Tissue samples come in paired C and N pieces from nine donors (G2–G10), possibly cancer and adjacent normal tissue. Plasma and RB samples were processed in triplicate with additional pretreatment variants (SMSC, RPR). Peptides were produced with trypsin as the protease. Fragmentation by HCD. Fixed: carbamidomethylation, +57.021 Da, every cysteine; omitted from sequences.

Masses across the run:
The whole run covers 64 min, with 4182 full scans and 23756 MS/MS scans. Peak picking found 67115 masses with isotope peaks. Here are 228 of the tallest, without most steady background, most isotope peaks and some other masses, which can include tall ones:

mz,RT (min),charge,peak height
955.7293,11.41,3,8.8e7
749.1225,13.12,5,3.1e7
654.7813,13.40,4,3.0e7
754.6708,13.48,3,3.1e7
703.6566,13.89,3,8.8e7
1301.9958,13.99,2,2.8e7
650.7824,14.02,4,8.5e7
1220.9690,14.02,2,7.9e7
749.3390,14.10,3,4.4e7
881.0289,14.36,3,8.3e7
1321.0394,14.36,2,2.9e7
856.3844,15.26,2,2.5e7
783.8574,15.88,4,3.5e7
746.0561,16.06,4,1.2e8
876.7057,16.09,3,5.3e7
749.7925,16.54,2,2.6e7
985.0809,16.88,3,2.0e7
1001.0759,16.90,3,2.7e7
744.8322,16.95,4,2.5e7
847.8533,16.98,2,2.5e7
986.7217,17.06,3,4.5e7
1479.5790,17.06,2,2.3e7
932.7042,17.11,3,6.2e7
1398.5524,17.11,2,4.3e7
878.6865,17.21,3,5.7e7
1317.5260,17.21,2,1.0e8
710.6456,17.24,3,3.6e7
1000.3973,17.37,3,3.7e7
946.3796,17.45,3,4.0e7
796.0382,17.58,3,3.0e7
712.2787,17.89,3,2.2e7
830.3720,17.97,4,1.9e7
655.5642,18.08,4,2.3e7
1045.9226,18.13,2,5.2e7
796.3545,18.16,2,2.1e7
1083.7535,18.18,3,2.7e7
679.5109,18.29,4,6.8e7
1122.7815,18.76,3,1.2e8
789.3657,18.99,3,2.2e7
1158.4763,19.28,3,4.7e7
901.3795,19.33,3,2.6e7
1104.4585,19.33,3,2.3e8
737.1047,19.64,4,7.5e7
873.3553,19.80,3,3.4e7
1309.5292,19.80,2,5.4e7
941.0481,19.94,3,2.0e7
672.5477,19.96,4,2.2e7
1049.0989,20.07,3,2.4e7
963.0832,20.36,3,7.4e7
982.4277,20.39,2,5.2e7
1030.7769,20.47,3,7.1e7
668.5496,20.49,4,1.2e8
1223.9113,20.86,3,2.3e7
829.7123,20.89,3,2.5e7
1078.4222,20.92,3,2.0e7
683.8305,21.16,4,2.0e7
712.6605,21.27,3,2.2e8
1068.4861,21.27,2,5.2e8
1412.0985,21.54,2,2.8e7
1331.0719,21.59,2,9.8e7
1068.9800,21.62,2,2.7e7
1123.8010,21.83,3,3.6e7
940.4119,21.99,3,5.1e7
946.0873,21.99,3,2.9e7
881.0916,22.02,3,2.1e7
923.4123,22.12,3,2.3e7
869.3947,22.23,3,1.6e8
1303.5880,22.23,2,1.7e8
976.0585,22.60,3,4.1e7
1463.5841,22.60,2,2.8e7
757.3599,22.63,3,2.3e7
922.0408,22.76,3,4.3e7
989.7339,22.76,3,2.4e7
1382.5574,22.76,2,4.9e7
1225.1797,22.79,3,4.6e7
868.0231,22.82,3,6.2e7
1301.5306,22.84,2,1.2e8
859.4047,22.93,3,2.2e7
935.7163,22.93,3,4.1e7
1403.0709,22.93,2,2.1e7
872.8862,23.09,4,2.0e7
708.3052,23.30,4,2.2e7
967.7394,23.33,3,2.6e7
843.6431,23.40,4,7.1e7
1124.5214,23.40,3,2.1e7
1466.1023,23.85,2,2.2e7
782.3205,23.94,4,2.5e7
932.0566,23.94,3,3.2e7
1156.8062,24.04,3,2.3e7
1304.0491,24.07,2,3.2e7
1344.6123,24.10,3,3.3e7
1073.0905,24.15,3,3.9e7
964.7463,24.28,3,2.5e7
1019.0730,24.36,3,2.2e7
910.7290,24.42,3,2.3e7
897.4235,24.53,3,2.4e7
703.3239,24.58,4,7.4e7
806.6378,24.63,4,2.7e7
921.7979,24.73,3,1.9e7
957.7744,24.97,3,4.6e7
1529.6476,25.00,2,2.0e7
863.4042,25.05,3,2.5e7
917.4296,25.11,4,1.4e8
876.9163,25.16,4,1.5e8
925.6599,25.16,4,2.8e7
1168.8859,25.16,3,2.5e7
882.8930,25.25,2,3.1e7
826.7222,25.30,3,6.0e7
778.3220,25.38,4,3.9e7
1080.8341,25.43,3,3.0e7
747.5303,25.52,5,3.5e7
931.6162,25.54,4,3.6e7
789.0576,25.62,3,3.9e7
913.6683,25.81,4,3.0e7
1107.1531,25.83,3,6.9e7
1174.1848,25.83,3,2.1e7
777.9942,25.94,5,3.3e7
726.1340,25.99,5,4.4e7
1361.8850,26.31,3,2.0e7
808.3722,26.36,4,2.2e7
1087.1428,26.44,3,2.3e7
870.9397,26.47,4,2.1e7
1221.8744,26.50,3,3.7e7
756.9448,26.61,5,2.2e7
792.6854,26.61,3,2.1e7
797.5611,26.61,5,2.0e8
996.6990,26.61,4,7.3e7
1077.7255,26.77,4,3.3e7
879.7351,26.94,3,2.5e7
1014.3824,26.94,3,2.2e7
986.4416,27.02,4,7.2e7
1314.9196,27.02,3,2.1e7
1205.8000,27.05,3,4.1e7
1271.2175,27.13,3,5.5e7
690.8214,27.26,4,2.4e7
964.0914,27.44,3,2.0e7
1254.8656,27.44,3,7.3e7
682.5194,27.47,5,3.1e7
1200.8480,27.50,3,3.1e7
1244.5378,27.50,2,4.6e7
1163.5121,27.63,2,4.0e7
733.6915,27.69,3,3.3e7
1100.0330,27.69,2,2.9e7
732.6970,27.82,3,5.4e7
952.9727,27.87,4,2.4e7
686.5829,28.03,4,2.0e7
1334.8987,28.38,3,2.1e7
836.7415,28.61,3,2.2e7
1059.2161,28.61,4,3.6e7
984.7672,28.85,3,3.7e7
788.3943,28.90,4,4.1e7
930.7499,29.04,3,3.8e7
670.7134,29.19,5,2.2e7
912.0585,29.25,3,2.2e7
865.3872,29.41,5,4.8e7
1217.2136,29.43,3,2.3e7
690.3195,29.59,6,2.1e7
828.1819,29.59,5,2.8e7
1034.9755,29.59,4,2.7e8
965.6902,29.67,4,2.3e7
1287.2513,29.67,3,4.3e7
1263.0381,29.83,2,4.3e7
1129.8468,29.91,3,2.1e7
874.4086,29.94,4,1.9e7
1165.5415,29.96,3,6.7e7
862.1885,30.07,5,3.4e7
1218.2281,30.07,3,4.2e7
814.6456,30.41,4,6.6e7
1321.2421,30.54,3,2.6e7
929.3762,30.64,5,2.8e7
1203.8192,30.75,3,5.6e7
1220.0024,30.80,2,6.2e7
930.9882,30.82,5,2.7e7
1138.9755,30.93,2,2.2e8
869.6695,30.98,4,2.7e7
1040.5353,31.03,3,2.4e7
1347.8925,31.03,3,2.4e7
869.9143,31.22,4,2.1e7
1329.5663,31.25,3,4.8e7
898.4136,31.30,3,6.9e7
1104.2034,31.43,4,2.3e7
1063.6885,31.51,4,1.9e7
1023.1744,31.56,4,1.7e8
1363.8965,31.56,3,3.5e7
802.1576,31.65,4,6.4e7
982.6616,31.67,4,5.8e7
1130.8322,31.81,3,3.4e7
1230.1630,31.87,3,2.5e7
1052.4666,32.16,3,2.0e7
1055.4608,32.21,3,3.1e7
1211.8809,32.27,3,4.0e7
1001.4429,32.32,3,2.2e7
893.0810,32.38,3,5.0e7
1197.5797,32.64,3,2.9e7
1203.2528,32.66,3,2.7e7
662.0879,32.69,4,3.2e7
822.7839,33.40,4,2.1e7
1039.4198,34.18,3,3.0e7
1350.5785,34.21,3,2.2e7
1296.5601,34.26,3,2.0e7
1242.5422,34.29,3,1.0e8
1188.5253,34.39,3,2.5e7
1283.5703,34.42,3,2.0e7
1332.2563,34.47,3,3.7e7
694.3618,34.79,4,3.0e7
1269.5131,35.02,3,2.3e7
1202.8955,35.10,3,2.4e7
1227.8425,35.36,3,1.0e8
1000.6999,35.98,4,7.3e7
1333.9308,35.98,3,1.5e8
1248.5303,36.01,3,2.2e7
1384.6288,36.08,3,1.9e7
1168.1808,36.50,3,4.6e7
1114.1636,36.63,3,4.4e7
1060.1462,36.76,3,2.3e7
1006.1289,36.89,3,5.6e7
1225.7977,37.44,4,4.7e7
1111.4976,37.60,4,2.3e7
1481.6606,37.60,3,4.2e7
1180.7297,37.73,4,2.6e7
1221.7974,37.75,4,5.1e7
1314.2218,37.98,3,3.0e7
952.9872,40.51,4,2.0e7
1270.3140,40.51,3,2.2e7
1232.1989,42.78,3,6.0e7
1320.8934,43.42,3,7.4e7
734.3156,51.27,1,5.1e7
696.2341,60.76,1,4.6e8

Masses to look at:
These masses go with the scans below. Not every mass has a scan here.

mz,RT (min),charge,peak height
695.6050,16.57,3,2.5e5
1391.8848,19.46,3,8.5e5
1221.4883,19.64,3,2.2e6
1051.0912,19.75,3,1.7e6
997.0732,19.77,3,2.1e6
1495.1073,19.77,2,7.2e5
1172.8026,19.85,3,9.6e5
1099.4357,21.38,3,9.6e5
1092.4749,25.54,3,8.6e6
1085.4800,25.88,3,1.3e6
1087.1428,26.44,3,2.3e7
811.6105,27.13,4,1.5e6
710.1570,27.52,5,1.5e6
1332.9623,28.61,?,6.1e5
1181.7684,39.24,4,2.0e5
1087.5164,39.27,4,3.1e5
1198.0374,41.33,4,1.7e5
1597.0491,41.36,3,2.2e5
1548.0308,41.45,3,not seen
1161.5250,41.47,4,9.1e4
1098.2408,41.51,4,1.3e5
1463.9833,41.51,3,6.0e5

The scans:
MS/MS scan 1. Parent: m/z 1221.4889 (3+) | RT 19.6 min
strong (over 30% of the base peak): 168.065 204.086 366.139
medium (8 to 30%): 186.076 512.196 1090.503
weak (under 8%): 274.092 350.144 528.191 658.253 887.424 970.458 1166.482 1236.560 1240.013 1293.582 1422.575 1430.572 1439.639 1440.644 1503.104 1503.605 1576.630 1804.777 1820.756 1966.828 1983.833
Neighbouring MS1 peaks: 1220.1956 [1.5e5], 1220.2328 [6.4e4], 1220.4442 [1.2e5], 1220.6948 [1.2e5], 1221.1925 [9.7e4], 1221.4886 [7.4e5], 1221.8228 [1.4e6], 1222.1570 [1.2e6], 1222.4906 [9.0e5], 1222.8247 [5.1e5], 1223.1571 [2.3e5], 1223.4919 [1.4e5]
Ions assigned: none made
First choice: no reliable match

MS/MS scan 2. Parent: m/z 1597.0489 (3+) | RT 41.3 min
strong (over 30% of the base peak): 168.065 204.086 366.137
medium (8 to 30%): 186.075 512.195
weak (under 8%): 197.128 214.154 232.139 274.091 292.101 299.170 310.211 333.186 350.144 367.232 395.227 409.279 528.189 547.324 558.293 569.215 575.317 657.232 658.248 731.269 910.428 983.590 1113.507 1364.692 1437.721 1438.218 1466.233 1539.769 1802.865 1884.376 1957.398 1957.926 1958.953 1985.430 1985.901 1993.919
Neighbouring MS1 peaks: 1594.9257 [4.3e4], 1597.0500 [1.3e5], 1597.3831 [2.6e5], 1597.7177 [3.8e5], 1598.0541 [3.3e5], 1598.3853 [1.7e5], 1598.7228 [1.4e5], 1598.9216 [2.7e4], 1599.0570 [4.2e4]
Ions assigned: ox HexNAc = 204.086; ox HexHexNAc = 366.137; ox HexNAc-2H2O = 168.065; ox HexNAc-H2O = 186.075; ox HexHexNAcFuc = 512.195; Y1+Fuc^2+ iso1 = 1438.218; ox NeuAc-H2O = 274.091; Y1^2+ = 1364.692; ox Hex2HexNAc = 528.189; b5 = 575.317; int PV = 197.128; y3 = 333.186; Y1+Fuc^2+ = 1437.721; b3 = 299.170; ox NeuAc = 292.101; b5-17 = 558.293; int PVL = 310.211; b9 = 983.590; b4-17 = 395.227; int PVLV = 409.279; ox HexHexNAcNeuAc = 657.232; Y2^2+ = 1466.233; a2 = 214.154; y2 = 232.139; a5 = 547.324
First choice: QIGLYPVLVIDSSGYVNPN[+2262.8143]YTGR with an M+1 precursor
Assignment confidence: highly likely, 90%
Also possible: none close

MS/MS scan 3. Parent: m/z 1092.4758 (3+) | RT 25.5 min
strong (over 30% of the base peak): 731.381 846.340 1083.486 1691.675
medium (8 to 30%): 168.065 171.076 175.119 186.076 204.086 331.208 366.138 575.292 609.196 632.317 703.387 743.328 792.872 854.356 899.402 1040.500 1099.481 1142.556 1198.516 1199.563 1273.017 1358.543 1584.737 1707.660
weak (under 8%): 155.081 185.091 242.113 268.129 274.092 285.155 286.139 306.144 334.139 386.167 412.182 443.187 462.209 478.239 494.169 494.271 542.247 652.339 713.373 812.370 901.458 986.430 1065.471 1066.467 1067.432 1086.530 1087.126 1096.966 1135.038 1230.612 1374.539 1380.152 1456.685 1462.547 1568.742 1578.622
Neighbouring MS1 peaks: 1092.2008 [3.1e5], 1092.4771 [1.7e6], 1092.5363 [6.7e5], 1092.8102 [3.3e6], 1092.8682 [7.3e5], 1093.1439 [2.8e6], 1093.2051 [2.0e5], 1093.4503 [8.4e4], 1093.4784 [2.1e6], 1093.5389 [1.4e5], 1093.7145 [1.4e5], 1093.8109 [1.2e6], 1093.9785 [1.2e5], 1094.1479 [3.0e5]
Ions assigned: y10 = 1083.486; b8 = 731.381; y15 = 1691.675; y15^2+ = 846.340; y24^2+ = 1273.017; b17 = 1584.737; int P[+15.9949]G = 171.076; int P[+15.9949]GYCD = 609.196; y12 = 1358.543; y1 = 175.119; b6 = 575.292; a8 = 703.387; y11 = 1198.516; b17^2+ = 792.872; b12 = 1142.556; y8 = 899.402; y3 = 331.208; b7 = 632.317; b5 = 462.209; y7 = 812.370; int P[+15.9949]GY = 334.139; b8-18 = 713.373; y6 = 652.339; y4 = 494.271; b10 = 901.458; int P[+15.9949]GP[+15.9949]Q = 412.182; y14 = 1578.622; y9 = 986.430; y20^2+ = 1067.432; y10^2+ = 542.247; int P[+15.9949]GYC = 494.169; b22^2+ = 1096.966; b2 = 155.081; int P[+15.9949]Q = 242.113; y10-17 = 1066.467; int QGP[+15.9949]S = 386.167; int PS = 185.091; b3 = 268.129; b16 = 1456.685; int P[+15.9949]GHLG = 478.239; y10-18 = 1065.471
First choice: GPP[+15.9949]GHLGVP[+15.9949]GP[+15.9949]QGP[+15.9949]SGQP[+15.9949]GYCDPSSCSAYGVR
Assignment confidence: more likely than not, 65%
Also possible: GP[+15.9949]PGHLGVP[+15.9949]GP[+15.9949]QGP[+15.9949]SGQP[+15.9949]GYCDPSSCSAYGVR, less likely, 10%
These differ only in where the modification sits.

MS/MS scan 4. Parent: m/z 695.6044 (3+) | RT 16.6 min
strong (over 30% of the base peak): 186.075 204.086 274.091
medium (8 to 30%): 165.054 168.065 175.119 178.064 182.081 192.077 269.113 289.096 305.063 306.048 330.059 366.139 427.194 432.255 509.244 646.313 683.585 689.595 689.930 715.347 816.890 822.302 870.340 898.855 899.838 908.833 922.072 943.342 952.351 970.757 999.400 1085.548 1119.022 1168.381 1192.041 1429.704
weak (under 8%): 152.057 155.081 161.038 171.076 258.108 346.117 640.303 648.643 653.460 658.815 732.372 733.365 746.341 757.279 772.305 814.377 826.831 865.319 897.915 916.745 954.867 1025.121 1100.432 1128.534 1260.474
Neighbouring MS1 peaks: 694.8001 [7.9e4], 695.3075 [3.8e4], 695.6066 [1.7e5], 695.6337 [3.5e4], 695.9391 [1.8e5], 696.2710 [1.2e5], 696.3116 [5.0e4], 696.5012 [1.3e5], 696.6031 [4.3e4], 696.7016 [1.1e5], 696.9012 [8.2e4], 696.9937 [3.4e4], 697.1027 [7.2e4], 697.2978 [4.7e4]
Ions assigned: y17^2+ = 898.855; p-17^3+ = 689.930; y1 = 175.119; y4 = 509.244; p-18^3+ = 689.595; y9 = 999.400; y16^2+ = 870.340; b2 = 289.096; y11 = 1260.474; y15^2+ = 826.831; y10 = 1100.432; b3 = 346.117
First choice: CQGSGPTHCTSCGADNYGR
Assignment confidence: highly likely, 90%
Also possible: none close

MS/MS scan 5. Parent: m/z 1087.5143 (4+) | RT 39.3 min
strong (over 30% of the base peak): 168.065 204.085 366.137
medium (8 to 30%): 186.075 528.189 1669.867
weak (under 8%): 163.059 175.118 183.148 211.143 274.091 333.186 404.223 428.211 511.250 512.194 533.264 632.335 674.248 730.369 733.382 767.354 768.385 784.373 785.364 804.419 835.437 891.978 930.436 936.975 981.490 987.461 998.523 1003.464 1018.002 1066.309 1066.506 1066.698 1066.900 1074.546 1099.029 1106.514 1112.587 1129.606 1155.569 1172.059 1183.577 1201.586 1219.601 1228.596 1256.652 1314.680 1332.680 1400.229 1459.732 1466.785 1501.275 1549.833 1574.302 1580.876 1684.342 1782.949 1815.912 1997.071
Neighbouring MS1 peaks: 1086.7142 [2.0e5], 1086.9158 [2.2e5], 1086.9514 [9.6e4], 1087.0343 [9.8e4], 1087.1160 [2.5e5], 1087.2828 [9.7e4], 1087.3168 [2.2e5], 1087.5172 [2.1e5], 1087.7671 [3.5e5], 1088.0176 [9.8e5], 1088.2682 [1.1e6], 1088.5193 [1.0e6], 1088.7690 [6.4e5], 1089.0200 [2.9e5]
Ions assigned: none made
First choice: none found

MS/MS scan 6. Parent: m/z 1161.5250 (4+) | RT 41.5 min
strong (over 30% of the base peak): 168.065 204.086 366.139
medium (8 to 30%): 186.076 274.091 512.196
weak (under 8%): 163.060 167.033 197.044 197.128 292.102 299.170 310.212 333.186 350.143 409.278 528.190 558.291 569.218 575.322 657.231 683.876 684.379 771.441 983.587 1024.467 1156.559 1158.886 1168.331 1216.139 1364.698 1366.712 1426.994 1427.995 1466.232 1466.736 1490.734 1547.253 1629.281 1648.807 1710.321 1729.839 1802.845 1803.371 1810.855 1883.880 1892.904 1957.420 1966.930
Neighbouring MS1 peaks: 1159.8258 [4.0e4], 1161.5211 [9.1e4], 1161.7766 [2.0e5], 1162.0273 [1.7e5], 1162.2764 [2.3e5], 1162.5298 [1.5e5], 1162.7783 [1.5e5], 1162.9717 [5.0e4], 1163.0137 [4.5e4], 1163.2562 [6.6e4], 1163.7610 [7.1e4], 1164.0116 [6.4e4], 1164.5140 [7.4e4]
Ions assigned: ox HexNAc = 204.086; ox HexHexNAc = 366.139; ox HexNAc-2H2O = 168.065; ox HexNAc-H2O = 186.076; ox HexHexNAcFuc = 512.196; Y1^2+ = 1364.698; ox Hex2HexNAc = 528.190; Y2^2+ iso1 = 1466.736; b5 = 575.322; Y2^2+ = 1466.232; b5-17 = 558.291; b7 = 771.441; b3 = 299.170; y3 = 333.186; int PV = 197.128; b9 = 983.587; int PVL = 310.212; int PVLV = 409.278; Y3^2+ = 1547.253
First choice: QIGLYPVLVIDSSGYVNPNYTGR carrying about 2118 Da of N-glycan of unsettled composition
Assignment confidence: highly likely, 90%
Also possible: none close

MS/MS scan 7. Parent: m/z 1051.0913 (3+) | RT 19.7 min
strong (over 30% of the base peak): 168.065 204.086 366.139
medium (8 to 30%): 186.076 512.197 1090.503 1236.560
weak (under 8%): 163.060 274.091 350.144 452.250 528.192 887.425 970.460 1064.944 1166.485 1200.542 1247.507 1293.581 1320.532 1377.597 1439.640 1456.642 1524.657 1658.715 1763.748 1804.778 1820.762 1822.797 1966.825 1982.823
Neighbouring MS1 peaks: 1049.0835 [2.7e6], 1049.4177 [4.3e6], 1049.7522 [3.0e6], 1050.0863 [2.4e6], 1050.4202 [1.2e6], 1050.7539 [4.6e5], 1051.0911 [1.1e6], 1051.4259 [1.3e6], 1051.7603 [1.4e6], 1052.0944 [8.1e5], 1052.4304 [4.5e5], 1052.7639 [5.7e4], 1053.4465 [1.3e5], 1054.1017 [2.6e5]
Ions assigned: none made
First choice: no reliable match

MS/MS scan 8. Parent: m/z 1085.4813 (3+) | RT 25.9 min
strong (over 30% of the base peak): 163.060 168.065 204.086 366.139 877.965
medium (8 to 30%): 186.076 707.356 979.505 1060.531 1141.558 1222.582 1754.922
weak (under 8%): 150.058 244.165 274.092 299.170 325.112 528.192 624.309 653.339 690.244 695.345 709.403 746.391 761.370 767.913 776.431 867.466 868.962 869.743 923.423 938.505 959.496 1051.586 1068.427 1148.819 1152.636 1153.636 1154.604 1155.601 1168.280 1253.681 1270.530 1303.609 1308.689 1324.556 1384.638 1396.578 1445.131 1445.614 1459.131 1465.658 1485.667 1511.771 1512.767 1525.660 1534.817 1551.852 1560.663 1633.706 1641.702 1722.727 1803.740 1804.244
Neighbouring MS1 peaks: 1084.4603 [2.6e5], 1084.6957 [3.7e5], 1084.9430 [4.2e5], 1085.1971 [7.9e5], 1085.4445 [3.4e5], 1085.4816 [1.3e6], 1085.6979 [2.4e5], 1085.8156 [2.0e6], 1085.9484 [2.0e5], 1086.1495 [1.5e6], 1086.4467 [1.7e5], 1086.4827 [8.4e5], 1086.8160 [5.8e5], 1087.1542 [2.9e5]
Ions assigned: ox HexNAc = 204.086; Y1^2+ = 877.965; ox HexHexNAc = 366.139; ox HexNAc-2H2O = 168.065; ox HexNAc-H2O = 186.076; Y2^2+ = 979.505; Y3^2+ = 1060.531; Y4^2+ = 1141.558; Y1 = 1754.922; Y3^3+ = 707.356; Y5^2+ = 1222.582; y2 = 244.165; Y2^3+ = 653.339; ox Hex2HexNAc = 528.192; y9 = 938.505; y8 = 867.466; Y0 = 1551.852; Y4^3+ = 761.370; Y0^2+ = 776.431; b3 = 299.170; y12 = 1253.681; y10 = 1051.586; y6 = 709.403; y11 iso1 = 1153.636; y11 = 1152.636; b13 = 1308.689
First choice: ANLTTLAGTHTNIPK with an N-glycan of about 1703 Da, composition not settled
Assignment confidence: highly likely, 90%
Also possible: none close

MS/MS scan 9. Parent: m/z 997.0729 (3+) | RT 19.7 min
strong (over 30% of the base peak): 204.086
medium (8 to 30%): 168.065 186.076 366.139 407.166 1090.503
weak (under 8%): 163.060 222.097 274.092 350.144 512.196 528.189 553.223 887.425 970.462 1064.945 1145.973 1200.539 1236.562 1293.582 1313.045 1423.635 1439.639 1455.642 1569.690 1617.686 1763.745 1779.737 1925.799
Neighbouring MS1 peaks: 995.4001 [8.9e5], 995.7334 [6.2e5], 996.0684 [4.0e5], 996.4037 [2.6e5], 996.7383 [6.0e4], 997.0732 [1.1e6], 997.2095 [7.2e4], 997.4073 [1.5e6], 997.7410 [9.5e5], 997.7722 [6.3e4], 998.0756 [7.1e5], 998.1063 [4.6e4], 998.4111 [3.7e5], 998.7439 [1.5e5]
Ions assigned: none made
First choice: not identified

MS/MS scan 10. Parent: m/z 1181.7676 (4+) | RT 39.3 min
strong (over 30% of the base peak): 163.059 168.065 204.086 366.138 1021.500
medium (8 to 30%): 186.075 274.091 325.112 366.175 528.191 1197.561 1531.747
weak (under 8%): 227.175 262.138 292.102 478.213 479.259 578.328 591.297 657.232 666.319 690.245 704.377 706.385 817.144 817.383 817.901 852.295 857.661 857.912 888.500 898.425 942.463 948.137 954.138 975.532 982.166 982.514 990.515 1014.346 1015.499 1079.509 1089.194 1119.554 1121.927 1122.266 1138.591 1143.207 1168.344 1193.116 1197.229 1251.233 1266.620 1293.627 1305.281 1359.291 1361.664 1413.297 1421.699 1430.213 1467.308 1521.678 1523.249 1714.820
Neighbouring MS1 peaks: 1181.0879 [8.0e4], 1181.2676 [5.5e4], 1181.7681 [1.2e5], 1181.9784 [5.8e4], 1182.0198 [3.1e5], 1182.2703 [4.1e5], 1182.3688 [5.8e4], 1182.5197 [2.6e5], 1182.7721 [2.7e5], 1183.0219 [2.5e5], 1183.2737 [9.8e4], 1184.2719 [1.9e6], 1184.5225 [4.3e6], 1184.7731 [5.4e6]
Ions assigned: ox HexNAc = 204.086; ox HexHexNAc = 366.138; Y1^3+ = 1021.500; ox HexNAc-2H2O = 168.065; ox HexNAc-H2O = 186.075; Y1^2+ = 1531.747; Y4^3+ iso1 = 1197.561; ox Hex2HexNAc = 528.191; b3 = 366.175; Y2^3+ = 1089.194; y4 = 478.213; Y3^3+ = 1143.207; b9 = 1119.554; b4 = 479.259; y5 = 591.297; Y0^2+ = 1430.213; y6 = 704.377; Y2^4+ = 817.144; y9 = 975.532; b5 = 578.328; b6 = 706.385; y2 = 262.138; b11^2+ = 666.319; Y4^3+ = 1197.229; y10 = 1138.591; b8 = 990.515; Y3^4+ = 857.661; y8 = 888.500; int LL = 227.175; Y3^4+ iso1 = 857.912
First choice: EVHLVQFHEPDIYNYSALLLSEDK plus an N-glycan near 1865 Da; its composition is open
Assignment confidence: highly likely, 90%
Also possible: none close

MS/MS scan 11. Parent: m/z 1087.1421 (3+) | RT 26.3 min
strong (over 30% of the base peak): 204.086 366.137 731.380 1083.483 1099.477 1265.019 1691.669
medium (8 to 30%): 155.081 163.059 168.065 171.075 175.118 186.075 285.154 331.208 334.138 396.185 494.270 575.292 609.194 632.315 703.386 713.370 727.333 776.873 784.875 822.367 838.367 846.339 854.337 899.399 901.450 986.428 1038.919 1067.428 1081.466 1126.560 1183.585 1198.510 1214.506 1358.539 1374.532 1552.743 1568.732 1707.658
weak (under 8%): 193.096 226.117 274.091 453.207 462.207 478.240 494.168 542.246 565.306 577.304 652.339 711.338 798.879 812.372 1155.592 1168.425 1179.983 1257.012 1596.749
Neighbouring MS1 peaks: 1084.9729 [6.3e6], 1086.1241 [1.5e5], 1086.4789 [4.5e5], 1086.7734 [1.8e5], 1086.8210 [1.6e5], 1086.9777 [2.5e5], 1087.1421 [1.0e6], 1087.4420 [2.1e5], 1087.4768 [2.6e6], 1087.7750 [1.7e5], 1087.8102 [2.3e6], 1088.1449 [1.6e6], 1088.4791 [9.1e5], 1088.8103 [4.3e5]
Ions assigned: y10 = 1083.483; b8 = 731.380; y24^2+ = 1265.019; y15 = 1691.669; int P[+15.9949]GYCD = 609.194; y15^2+ = 846.339; int P[+15.9949]G = 171.075; b17 = 1568.732; y1 = 175.118; y12 = 1358.539; p-17^3+ = 1081.466; b12 = 1126.560; a8 = 703.386; b6 = 575.292; b13 = 1183.585; y20^2+ = 1067.428; y11 = 1198.510; int P[+15.9949]GPQ = 396.185; y3 = 331.208; b10 = 901.450; y9 = 986.428; int P[+15.9949]GY = 334.138; y19^2+ = 1038.919; b8-18 = 713.370; y8 = 899.399; b2 = 155.081; y4 = 494.270; b7 = 632.315; b17^2+ = 784.875; y6 = 652.339; b5 = 462.207; y7 = 812.372; a13 = 1155.592; int P[+15.9949]GHLG = 478.240; int P[+15.9949]GHLGV = 577.304; y22^2+ = 1179.983; y10^2+ = 542.246; int P[+15.9949]GYC = 494.168; int P[+15.9949]GPQG = 453.207; y5 = 565.306; int PQ = 226.117
First choice: GPP[+15.9949]GHLGVP[+15.9949]GPQGP[+15.9949]SGQP[+15.9949]GYCDPSSCSAYGVR
Assignment confidence: more likely than not, 65%
Also possible: GP[+15.9949]PGHLGVP[+15.9949]GPQGP[+15.9949]SGQP[+15.9949]GYCDPSSCSAYGVR, less likely, 5%
These differ only in where the modification sits.

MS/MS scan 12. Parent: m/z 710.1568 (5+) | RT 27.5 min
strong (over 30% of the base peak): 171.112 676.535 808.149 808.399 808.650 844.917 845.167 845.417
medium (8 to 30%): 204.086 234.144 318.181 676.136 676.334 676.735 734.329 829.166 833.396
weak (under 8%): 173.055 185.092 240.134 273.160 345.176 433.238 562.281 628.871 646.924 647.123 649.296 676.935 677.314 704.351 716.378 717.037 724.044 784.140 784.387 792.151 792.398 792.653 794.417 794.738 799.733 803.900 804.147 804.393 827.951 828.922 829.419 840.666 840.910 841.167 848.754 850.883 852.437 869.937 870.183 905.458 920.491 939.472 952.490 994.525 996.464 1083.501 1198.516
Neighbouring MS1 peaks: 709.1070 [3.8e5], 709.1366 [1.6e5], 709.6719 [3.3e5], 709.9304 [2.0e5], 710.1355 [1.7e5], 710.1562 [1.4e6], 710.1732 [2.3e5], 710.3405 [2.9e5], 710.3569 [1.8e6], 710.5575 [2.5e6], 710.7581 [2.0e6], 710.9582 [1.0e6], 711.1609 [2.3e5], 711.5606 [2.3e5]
Ions assigned: b2 = 171.112; y31^5+ iso2 = 676.535; y31^5+ iso1 = 676.334; y7 = 734.329; y31^5+ iso3 = 676.735; y31^5+ = 676.136; y8 = 833.396; y2 = 234.144; b3 = 318.181; y5 = 562.281; y4 = 433.238; y11 = 1198.516; y6 = 677.314; y10 = 1083.501; y9 = 996.464; y3-17 = 345.176; b25^3+ = 905.458; y18^3+ = 649.296
First choice: AVFPSIVGRPRHQGVM[+15.9949]VGMGQKDSYVGDEAQSK
Assignment confidence: more likely than not, 65%
Also possible: AVFPSIVGRPRHQGVMVGM[+15.9949]GQKDSYVGDEAQSK, less likely, 25%
These differ only in where the modification sits.

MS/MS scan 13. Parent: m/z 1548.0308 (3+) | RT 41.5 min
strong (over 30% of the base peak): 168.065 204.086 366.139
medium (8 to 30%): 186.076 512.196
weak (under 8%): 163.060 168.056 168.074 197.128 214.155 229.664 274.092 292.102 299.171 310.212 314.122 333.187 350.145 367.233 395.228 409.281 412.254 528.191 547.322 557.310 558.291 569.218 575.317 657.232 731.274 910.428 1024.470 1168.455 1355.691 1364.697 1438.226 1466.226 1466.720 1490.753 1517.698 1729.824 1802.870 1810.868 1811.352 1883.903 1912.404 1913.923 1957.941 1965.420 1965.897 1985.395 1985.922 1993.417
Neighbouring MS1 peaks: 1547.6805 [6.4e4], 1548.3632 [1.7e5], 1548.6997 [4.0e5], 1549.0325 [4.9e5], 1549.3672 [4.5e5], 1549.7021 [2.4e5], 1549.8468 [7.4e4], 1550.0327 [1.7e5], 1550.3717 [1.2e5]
Ions assigned: none made
First choice: unknown

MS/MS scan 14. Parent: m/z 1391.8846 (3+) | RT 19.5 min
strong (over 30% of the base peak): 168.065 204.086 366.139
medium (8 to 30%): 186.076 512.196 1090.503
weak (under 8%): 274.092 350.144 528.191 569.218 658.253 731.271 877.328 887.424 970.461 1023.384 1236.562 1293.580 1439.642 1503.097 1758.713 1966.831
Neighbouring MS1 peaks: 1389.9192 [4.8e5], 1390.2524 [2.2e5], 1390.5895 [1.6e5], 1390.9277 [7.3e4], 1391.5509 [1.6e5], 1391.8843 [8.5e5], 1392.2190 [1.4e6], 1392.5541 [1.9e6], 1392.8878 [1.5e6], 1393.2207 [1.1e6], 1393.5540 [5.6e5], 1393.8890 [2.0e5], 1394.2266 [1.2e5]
Ions assigned: none made
First choice: no peptide assigned

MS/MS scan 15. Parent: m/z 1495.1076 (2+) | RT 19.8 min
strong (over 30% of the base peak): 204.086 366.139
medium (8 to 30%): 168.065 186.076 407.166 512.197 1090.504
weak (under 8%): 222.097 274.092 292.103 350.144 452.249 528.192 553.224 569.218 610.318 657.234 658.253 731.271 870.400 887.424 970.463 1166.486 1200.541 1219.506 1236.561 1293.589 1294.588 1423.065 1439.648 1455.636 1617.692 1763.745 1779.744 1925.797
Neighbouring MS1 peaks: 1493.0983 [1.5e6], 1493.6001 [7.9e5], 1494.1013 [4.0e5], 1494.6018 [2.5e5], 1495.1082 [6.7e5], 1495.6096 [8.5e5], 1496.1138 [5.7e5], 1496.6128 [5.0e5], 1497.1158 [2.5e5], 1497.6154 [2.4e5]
Ions assigned: ox HexNAc = 204.086; ox HexHexNAc = 366.139; ox HexNAc-2H2O = 168.065; ox HexNAc-H2O = 186.076; Y1 = 1090.504; ox HexHexNAcFuc = 512.197; Y1+Fuc = 1236.561; Y0 = 887.424; Y4 = 1617.692; ox NeuAc-H2O = 274.092; ox Hex2HexNAc = 528.192; y4 = 452.249; Y2+Fuc = 1439.648; Y2 iso1 = 1294.588; Y5 = 1779.744; y6 = 610.318; ox NeuAc = 292.103; Y2 = 1293.589; ox HexHexNAcNeuAc = 657.234; Y3 = 1455.636
First choice: YN[+2100.7615]ASSFAK with an M+1 precursor
Assignment confidence: highly likely, 90%
Also possible: none close

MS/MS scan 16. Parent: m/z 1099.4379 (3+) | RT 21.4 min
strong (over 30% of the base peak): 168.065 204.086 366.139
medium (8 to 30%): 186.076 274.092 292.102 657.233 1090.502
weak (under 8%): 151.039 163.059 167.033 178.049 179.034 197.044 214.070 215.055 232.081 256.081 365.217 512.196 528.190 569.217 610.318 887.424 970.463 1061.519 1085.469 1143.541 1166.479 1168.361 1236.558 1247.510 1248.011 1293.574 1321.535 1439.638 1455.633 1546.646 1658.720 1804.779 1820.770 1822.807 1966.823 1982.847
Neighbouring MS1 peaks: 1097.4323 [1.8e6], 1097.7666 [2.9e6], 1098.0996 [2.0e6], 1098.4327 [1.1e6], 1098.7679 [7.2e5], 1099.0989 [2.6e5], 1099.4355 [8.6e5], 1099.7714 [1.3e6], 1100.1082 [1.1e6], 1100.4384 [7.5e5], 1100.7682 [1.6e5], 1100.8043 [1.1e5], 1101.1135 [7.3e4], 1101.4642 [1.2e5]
Ions assigned: ox HexNAc = 204.086; ox HexHexNAc = 366.139; ox HexNAc-2H2O = 168.065; ox NeuAc-H2O = 274.092; ox HexNAc-H2O = 186.076; Y1 = 1090.502; ox NeuAc = 292.102; ox HexHexNAcNeuAc = 657.233; ox HexHexNAcFuc = 512.196; Y1+Fuc = 1236.558; Y0 = 887.424; ox Hex2HexNAc = 528.190; Y2+Fuc = 1439.638; Y2 = 1293.574; Y3 = 1455.633; y6 = 610.318; y3 = 365.217
First choice: YNASSFAK, glycosylated (about 2409 Da of glycan, composition uncertain)
Assignment confidence: highly likely, 90%
Also possible: none close

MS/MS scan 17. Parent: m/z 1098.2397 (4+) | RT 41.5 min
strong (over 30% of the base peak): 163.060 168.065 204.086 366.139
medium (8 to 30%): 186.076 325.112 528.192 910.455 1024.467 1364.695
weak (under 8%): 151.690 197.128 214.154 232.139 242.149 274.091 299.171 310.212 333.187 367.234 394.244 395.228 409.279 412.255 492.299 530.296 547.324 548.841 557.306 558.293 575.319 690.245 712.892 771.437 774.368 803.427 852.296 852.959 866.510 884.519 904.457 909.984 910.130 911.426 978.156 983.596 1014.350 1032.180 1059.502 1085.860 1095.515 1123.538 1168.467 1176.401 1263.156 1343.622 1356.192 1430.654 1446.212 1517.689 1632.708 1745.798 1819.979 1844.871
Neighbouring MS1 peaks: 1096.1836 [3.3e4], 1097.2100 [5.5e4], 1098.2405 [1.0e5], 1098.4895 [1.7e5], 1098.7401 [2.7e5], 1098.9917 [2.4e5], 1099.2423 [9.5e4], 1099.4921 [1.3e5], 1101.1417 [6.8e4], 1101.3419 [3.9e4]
Ions assigned: ox HexNAc = 204.086; ox HexHexNAc = 366.139; ox HexNAc-2H2O = 168.065; Y1^2+ = 1364.695; ox HexNAc-H2O = 186.076; ox Hex2HexNAc = 528.192; Y1^3+ = 910.130; y3 = 333.187; b8 = 884.519; b5 = 575.319; b9 = 983.596; a2 = 214.154; int PVL = 310.212; b7 = 771.437; b4-17 = 395.228; b4 = 412.255; y2 = 232.139; int PVLV = 409.279; int PV = 197.128; Y0^2+ = 1263.156; b2 = 242.149; b3 = 299.171; b5-17 = 558.293; Y4^3+ = 1085.860; b4-18 = 394.244; b8-18 = 866.510; b5-18 = 557.306; a5 = 547.324
First choice: QIGLYPVLVIDSSGYVNPNYTGR plus an N-glycan near 1865 Da; its composition is open
Assignment confidence: highly likely, 90%
Also possible: none close

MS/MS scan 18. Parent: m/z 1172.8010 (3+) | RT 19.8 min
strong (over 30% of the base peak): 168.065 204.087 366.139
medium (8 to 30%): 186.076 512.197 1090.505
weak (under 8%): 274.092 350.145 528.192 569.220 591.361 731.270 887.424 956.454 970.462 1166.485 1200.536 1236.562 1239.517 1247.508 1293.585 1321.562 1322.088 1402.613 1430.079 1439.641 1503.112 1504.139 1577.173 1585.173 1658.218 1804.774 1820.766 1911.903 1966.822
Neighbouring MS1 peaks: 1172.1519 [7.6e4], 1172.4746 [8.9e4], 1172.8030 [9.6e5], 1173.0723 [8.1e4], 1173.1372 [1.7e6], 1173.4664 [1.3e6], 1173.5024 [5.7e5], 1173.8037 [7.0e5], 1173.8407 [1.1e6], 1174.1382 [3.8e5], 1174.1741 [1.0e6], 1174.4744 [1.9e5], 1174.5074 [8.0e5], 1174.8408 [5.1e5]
Ions assigned: none made
First choice: not identified

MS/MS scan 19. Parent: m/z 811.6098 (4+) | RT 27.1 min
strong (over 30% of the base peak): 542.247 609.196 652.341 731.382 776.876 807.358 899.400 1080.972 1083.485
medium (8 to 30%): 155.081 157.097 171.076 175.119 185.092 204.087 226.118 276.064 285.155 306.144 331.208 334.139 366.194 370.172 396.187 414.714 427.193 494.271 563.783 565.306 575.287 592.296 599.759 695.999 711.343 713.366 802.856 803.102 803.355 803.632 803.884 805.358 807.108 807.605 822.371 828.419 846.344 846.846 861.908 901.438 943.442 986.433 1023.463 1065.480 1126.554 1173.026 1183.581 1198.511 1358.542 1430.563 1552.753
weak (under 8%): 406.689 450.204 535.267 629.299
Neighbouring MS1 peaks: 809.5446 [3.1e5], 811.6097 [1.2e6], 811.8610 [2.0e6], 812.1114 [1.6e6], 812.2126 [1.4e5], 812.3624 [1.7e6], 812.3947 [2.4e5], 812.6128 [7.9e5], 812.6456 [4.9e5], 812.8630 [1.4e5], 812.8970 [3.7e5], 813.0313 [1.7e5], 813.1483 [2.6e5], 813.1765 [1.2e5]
Ions assigned: y10 = 1083.485; y10^2+ = 542.247; b17^2+ = 776.876; b8 = 731.382; b22^2+ = 1080.972; int P[+15.9949]GYCD = 609.196; y8 = 899.400; y6 = 652.341; p-17^4+ = 807.358; y3 = 331.208; y1 = 175.119; y4 = 494.271; y9 = 986.433; int CD = 276.064; y11 = 1198.511; b20^2+ = 943.442; p-17^4+ iso1 = 807.605; int P[+15.9949]G = 171.076; b19^2+ = 861.908; b12 = 1126.554; y11^2+ = 599.759; int P[+15.9949]GPQ = 396.187; b12^2+ = 563.783; y5 = 565.306; int PS = 185.092; b21^2+ = 1023.463; y12 = 1358.542; b6 = 575.287; p-18^4+ = 807.108; b17 = 1552.753; int GV = 157.097; int QGPS = 370.172; y15^2+ iso1 = 846.846; b13^2+ = 592.296; y10-18 = 1065.480; b8^2+ = 366.194; int P[+15.9949]GY = 334.139; b2 = 155.081; int PQ = 226.118; b13 = 1183.581; b8-18 = 713.366; y15^2+ = 846.344; y7^2+ = 406.689; y8^2+ = 450.204
First choice: GPP[+15.9949]GHLGVP[+15.9949]GPQGPSGQP[+15.9949]GYCDPSSCSAYGVR
Assignment confidence: more likely than not, 65%
Also possible: GP[+15.9949]PGHLGVP[+15.9949]GPQGPSGQP[+15.9949]GYCDPSSCSAYGVR, less likely, 5%
These differ only in where the modification sits.

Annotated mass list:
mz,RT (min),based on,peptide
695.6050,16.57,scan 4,CQGSGPTHCTSCGADNYGR
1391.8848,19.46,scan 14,not assigned
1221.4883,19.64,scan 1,not assigned
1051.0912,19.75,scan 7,not assigned
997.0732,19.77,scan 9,not assigned
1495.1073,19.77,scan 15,YN[+2100.7615]ASSFAK with an M+1 precursor
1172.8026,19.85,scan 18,not assigned
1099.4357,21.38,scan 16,YNASSFAK plus an N-glycan near 2409 Da; its composition is open
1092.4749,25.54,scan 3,GPP[+15.9949]GHLGVP[+15.9949]GP[+15.9949]QGP[+15.9949]SGQP[+15.9949]GYCDPSSCSAYGVR (uncertain)
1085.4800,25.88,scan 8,ANLTTLAGTHTNIPK plus an N-glycan near 1703 Da; its composition is open
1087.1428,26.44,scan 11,GPP[+15.9949]GHLGVP[+15.9949]GPQGP[+15.9949]SGQP[+15.9949]GYCDPSSCSAYGVR (uncertain)
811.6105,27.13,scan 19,GPP[+15.9949]GHLGVP[+15.9949]GPQGPSGQP[+15.9949]GYCDPSSCSAYGVR (uncertain)
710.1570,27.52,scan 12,AVFPSIVGRPRHQGVM[+15.9949]VGMGQKDSYVGDEAQSK (site uncertain)
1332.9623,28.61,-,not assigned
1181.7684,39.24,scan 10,"EVHLVQFHEPDIYNYSALLLSEDK with an N-glycan of about 1865 Da, composition not settled"
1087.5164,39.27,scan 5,not assigned
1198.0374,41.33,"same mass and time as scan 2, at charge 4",QIGLYPVLVIDSSGYVNPN[+2262.8143]YTGR with an M+1 precursor
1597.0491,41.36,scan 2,QIGLYPVLVIDSSGYVNPN[+2262.8143]YTGR with an M+1 precursor
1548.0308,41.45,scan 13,not assigned
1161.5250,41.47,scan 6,"QIGLYPVLVIDSSGYVNPNYTGR with an N-glycan of about 2118 Da, composition not settled"
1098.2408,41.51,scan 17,QIGLYPVLVIDSSGYVNPNYTGR plus an N-glycan near 1865 Da; its composition is open
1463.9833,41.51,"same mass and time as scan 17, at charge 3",QIGLYPVLVIDSSGYVNPNYTGR carrying about 1865 Da of N-glycan of unsettled composition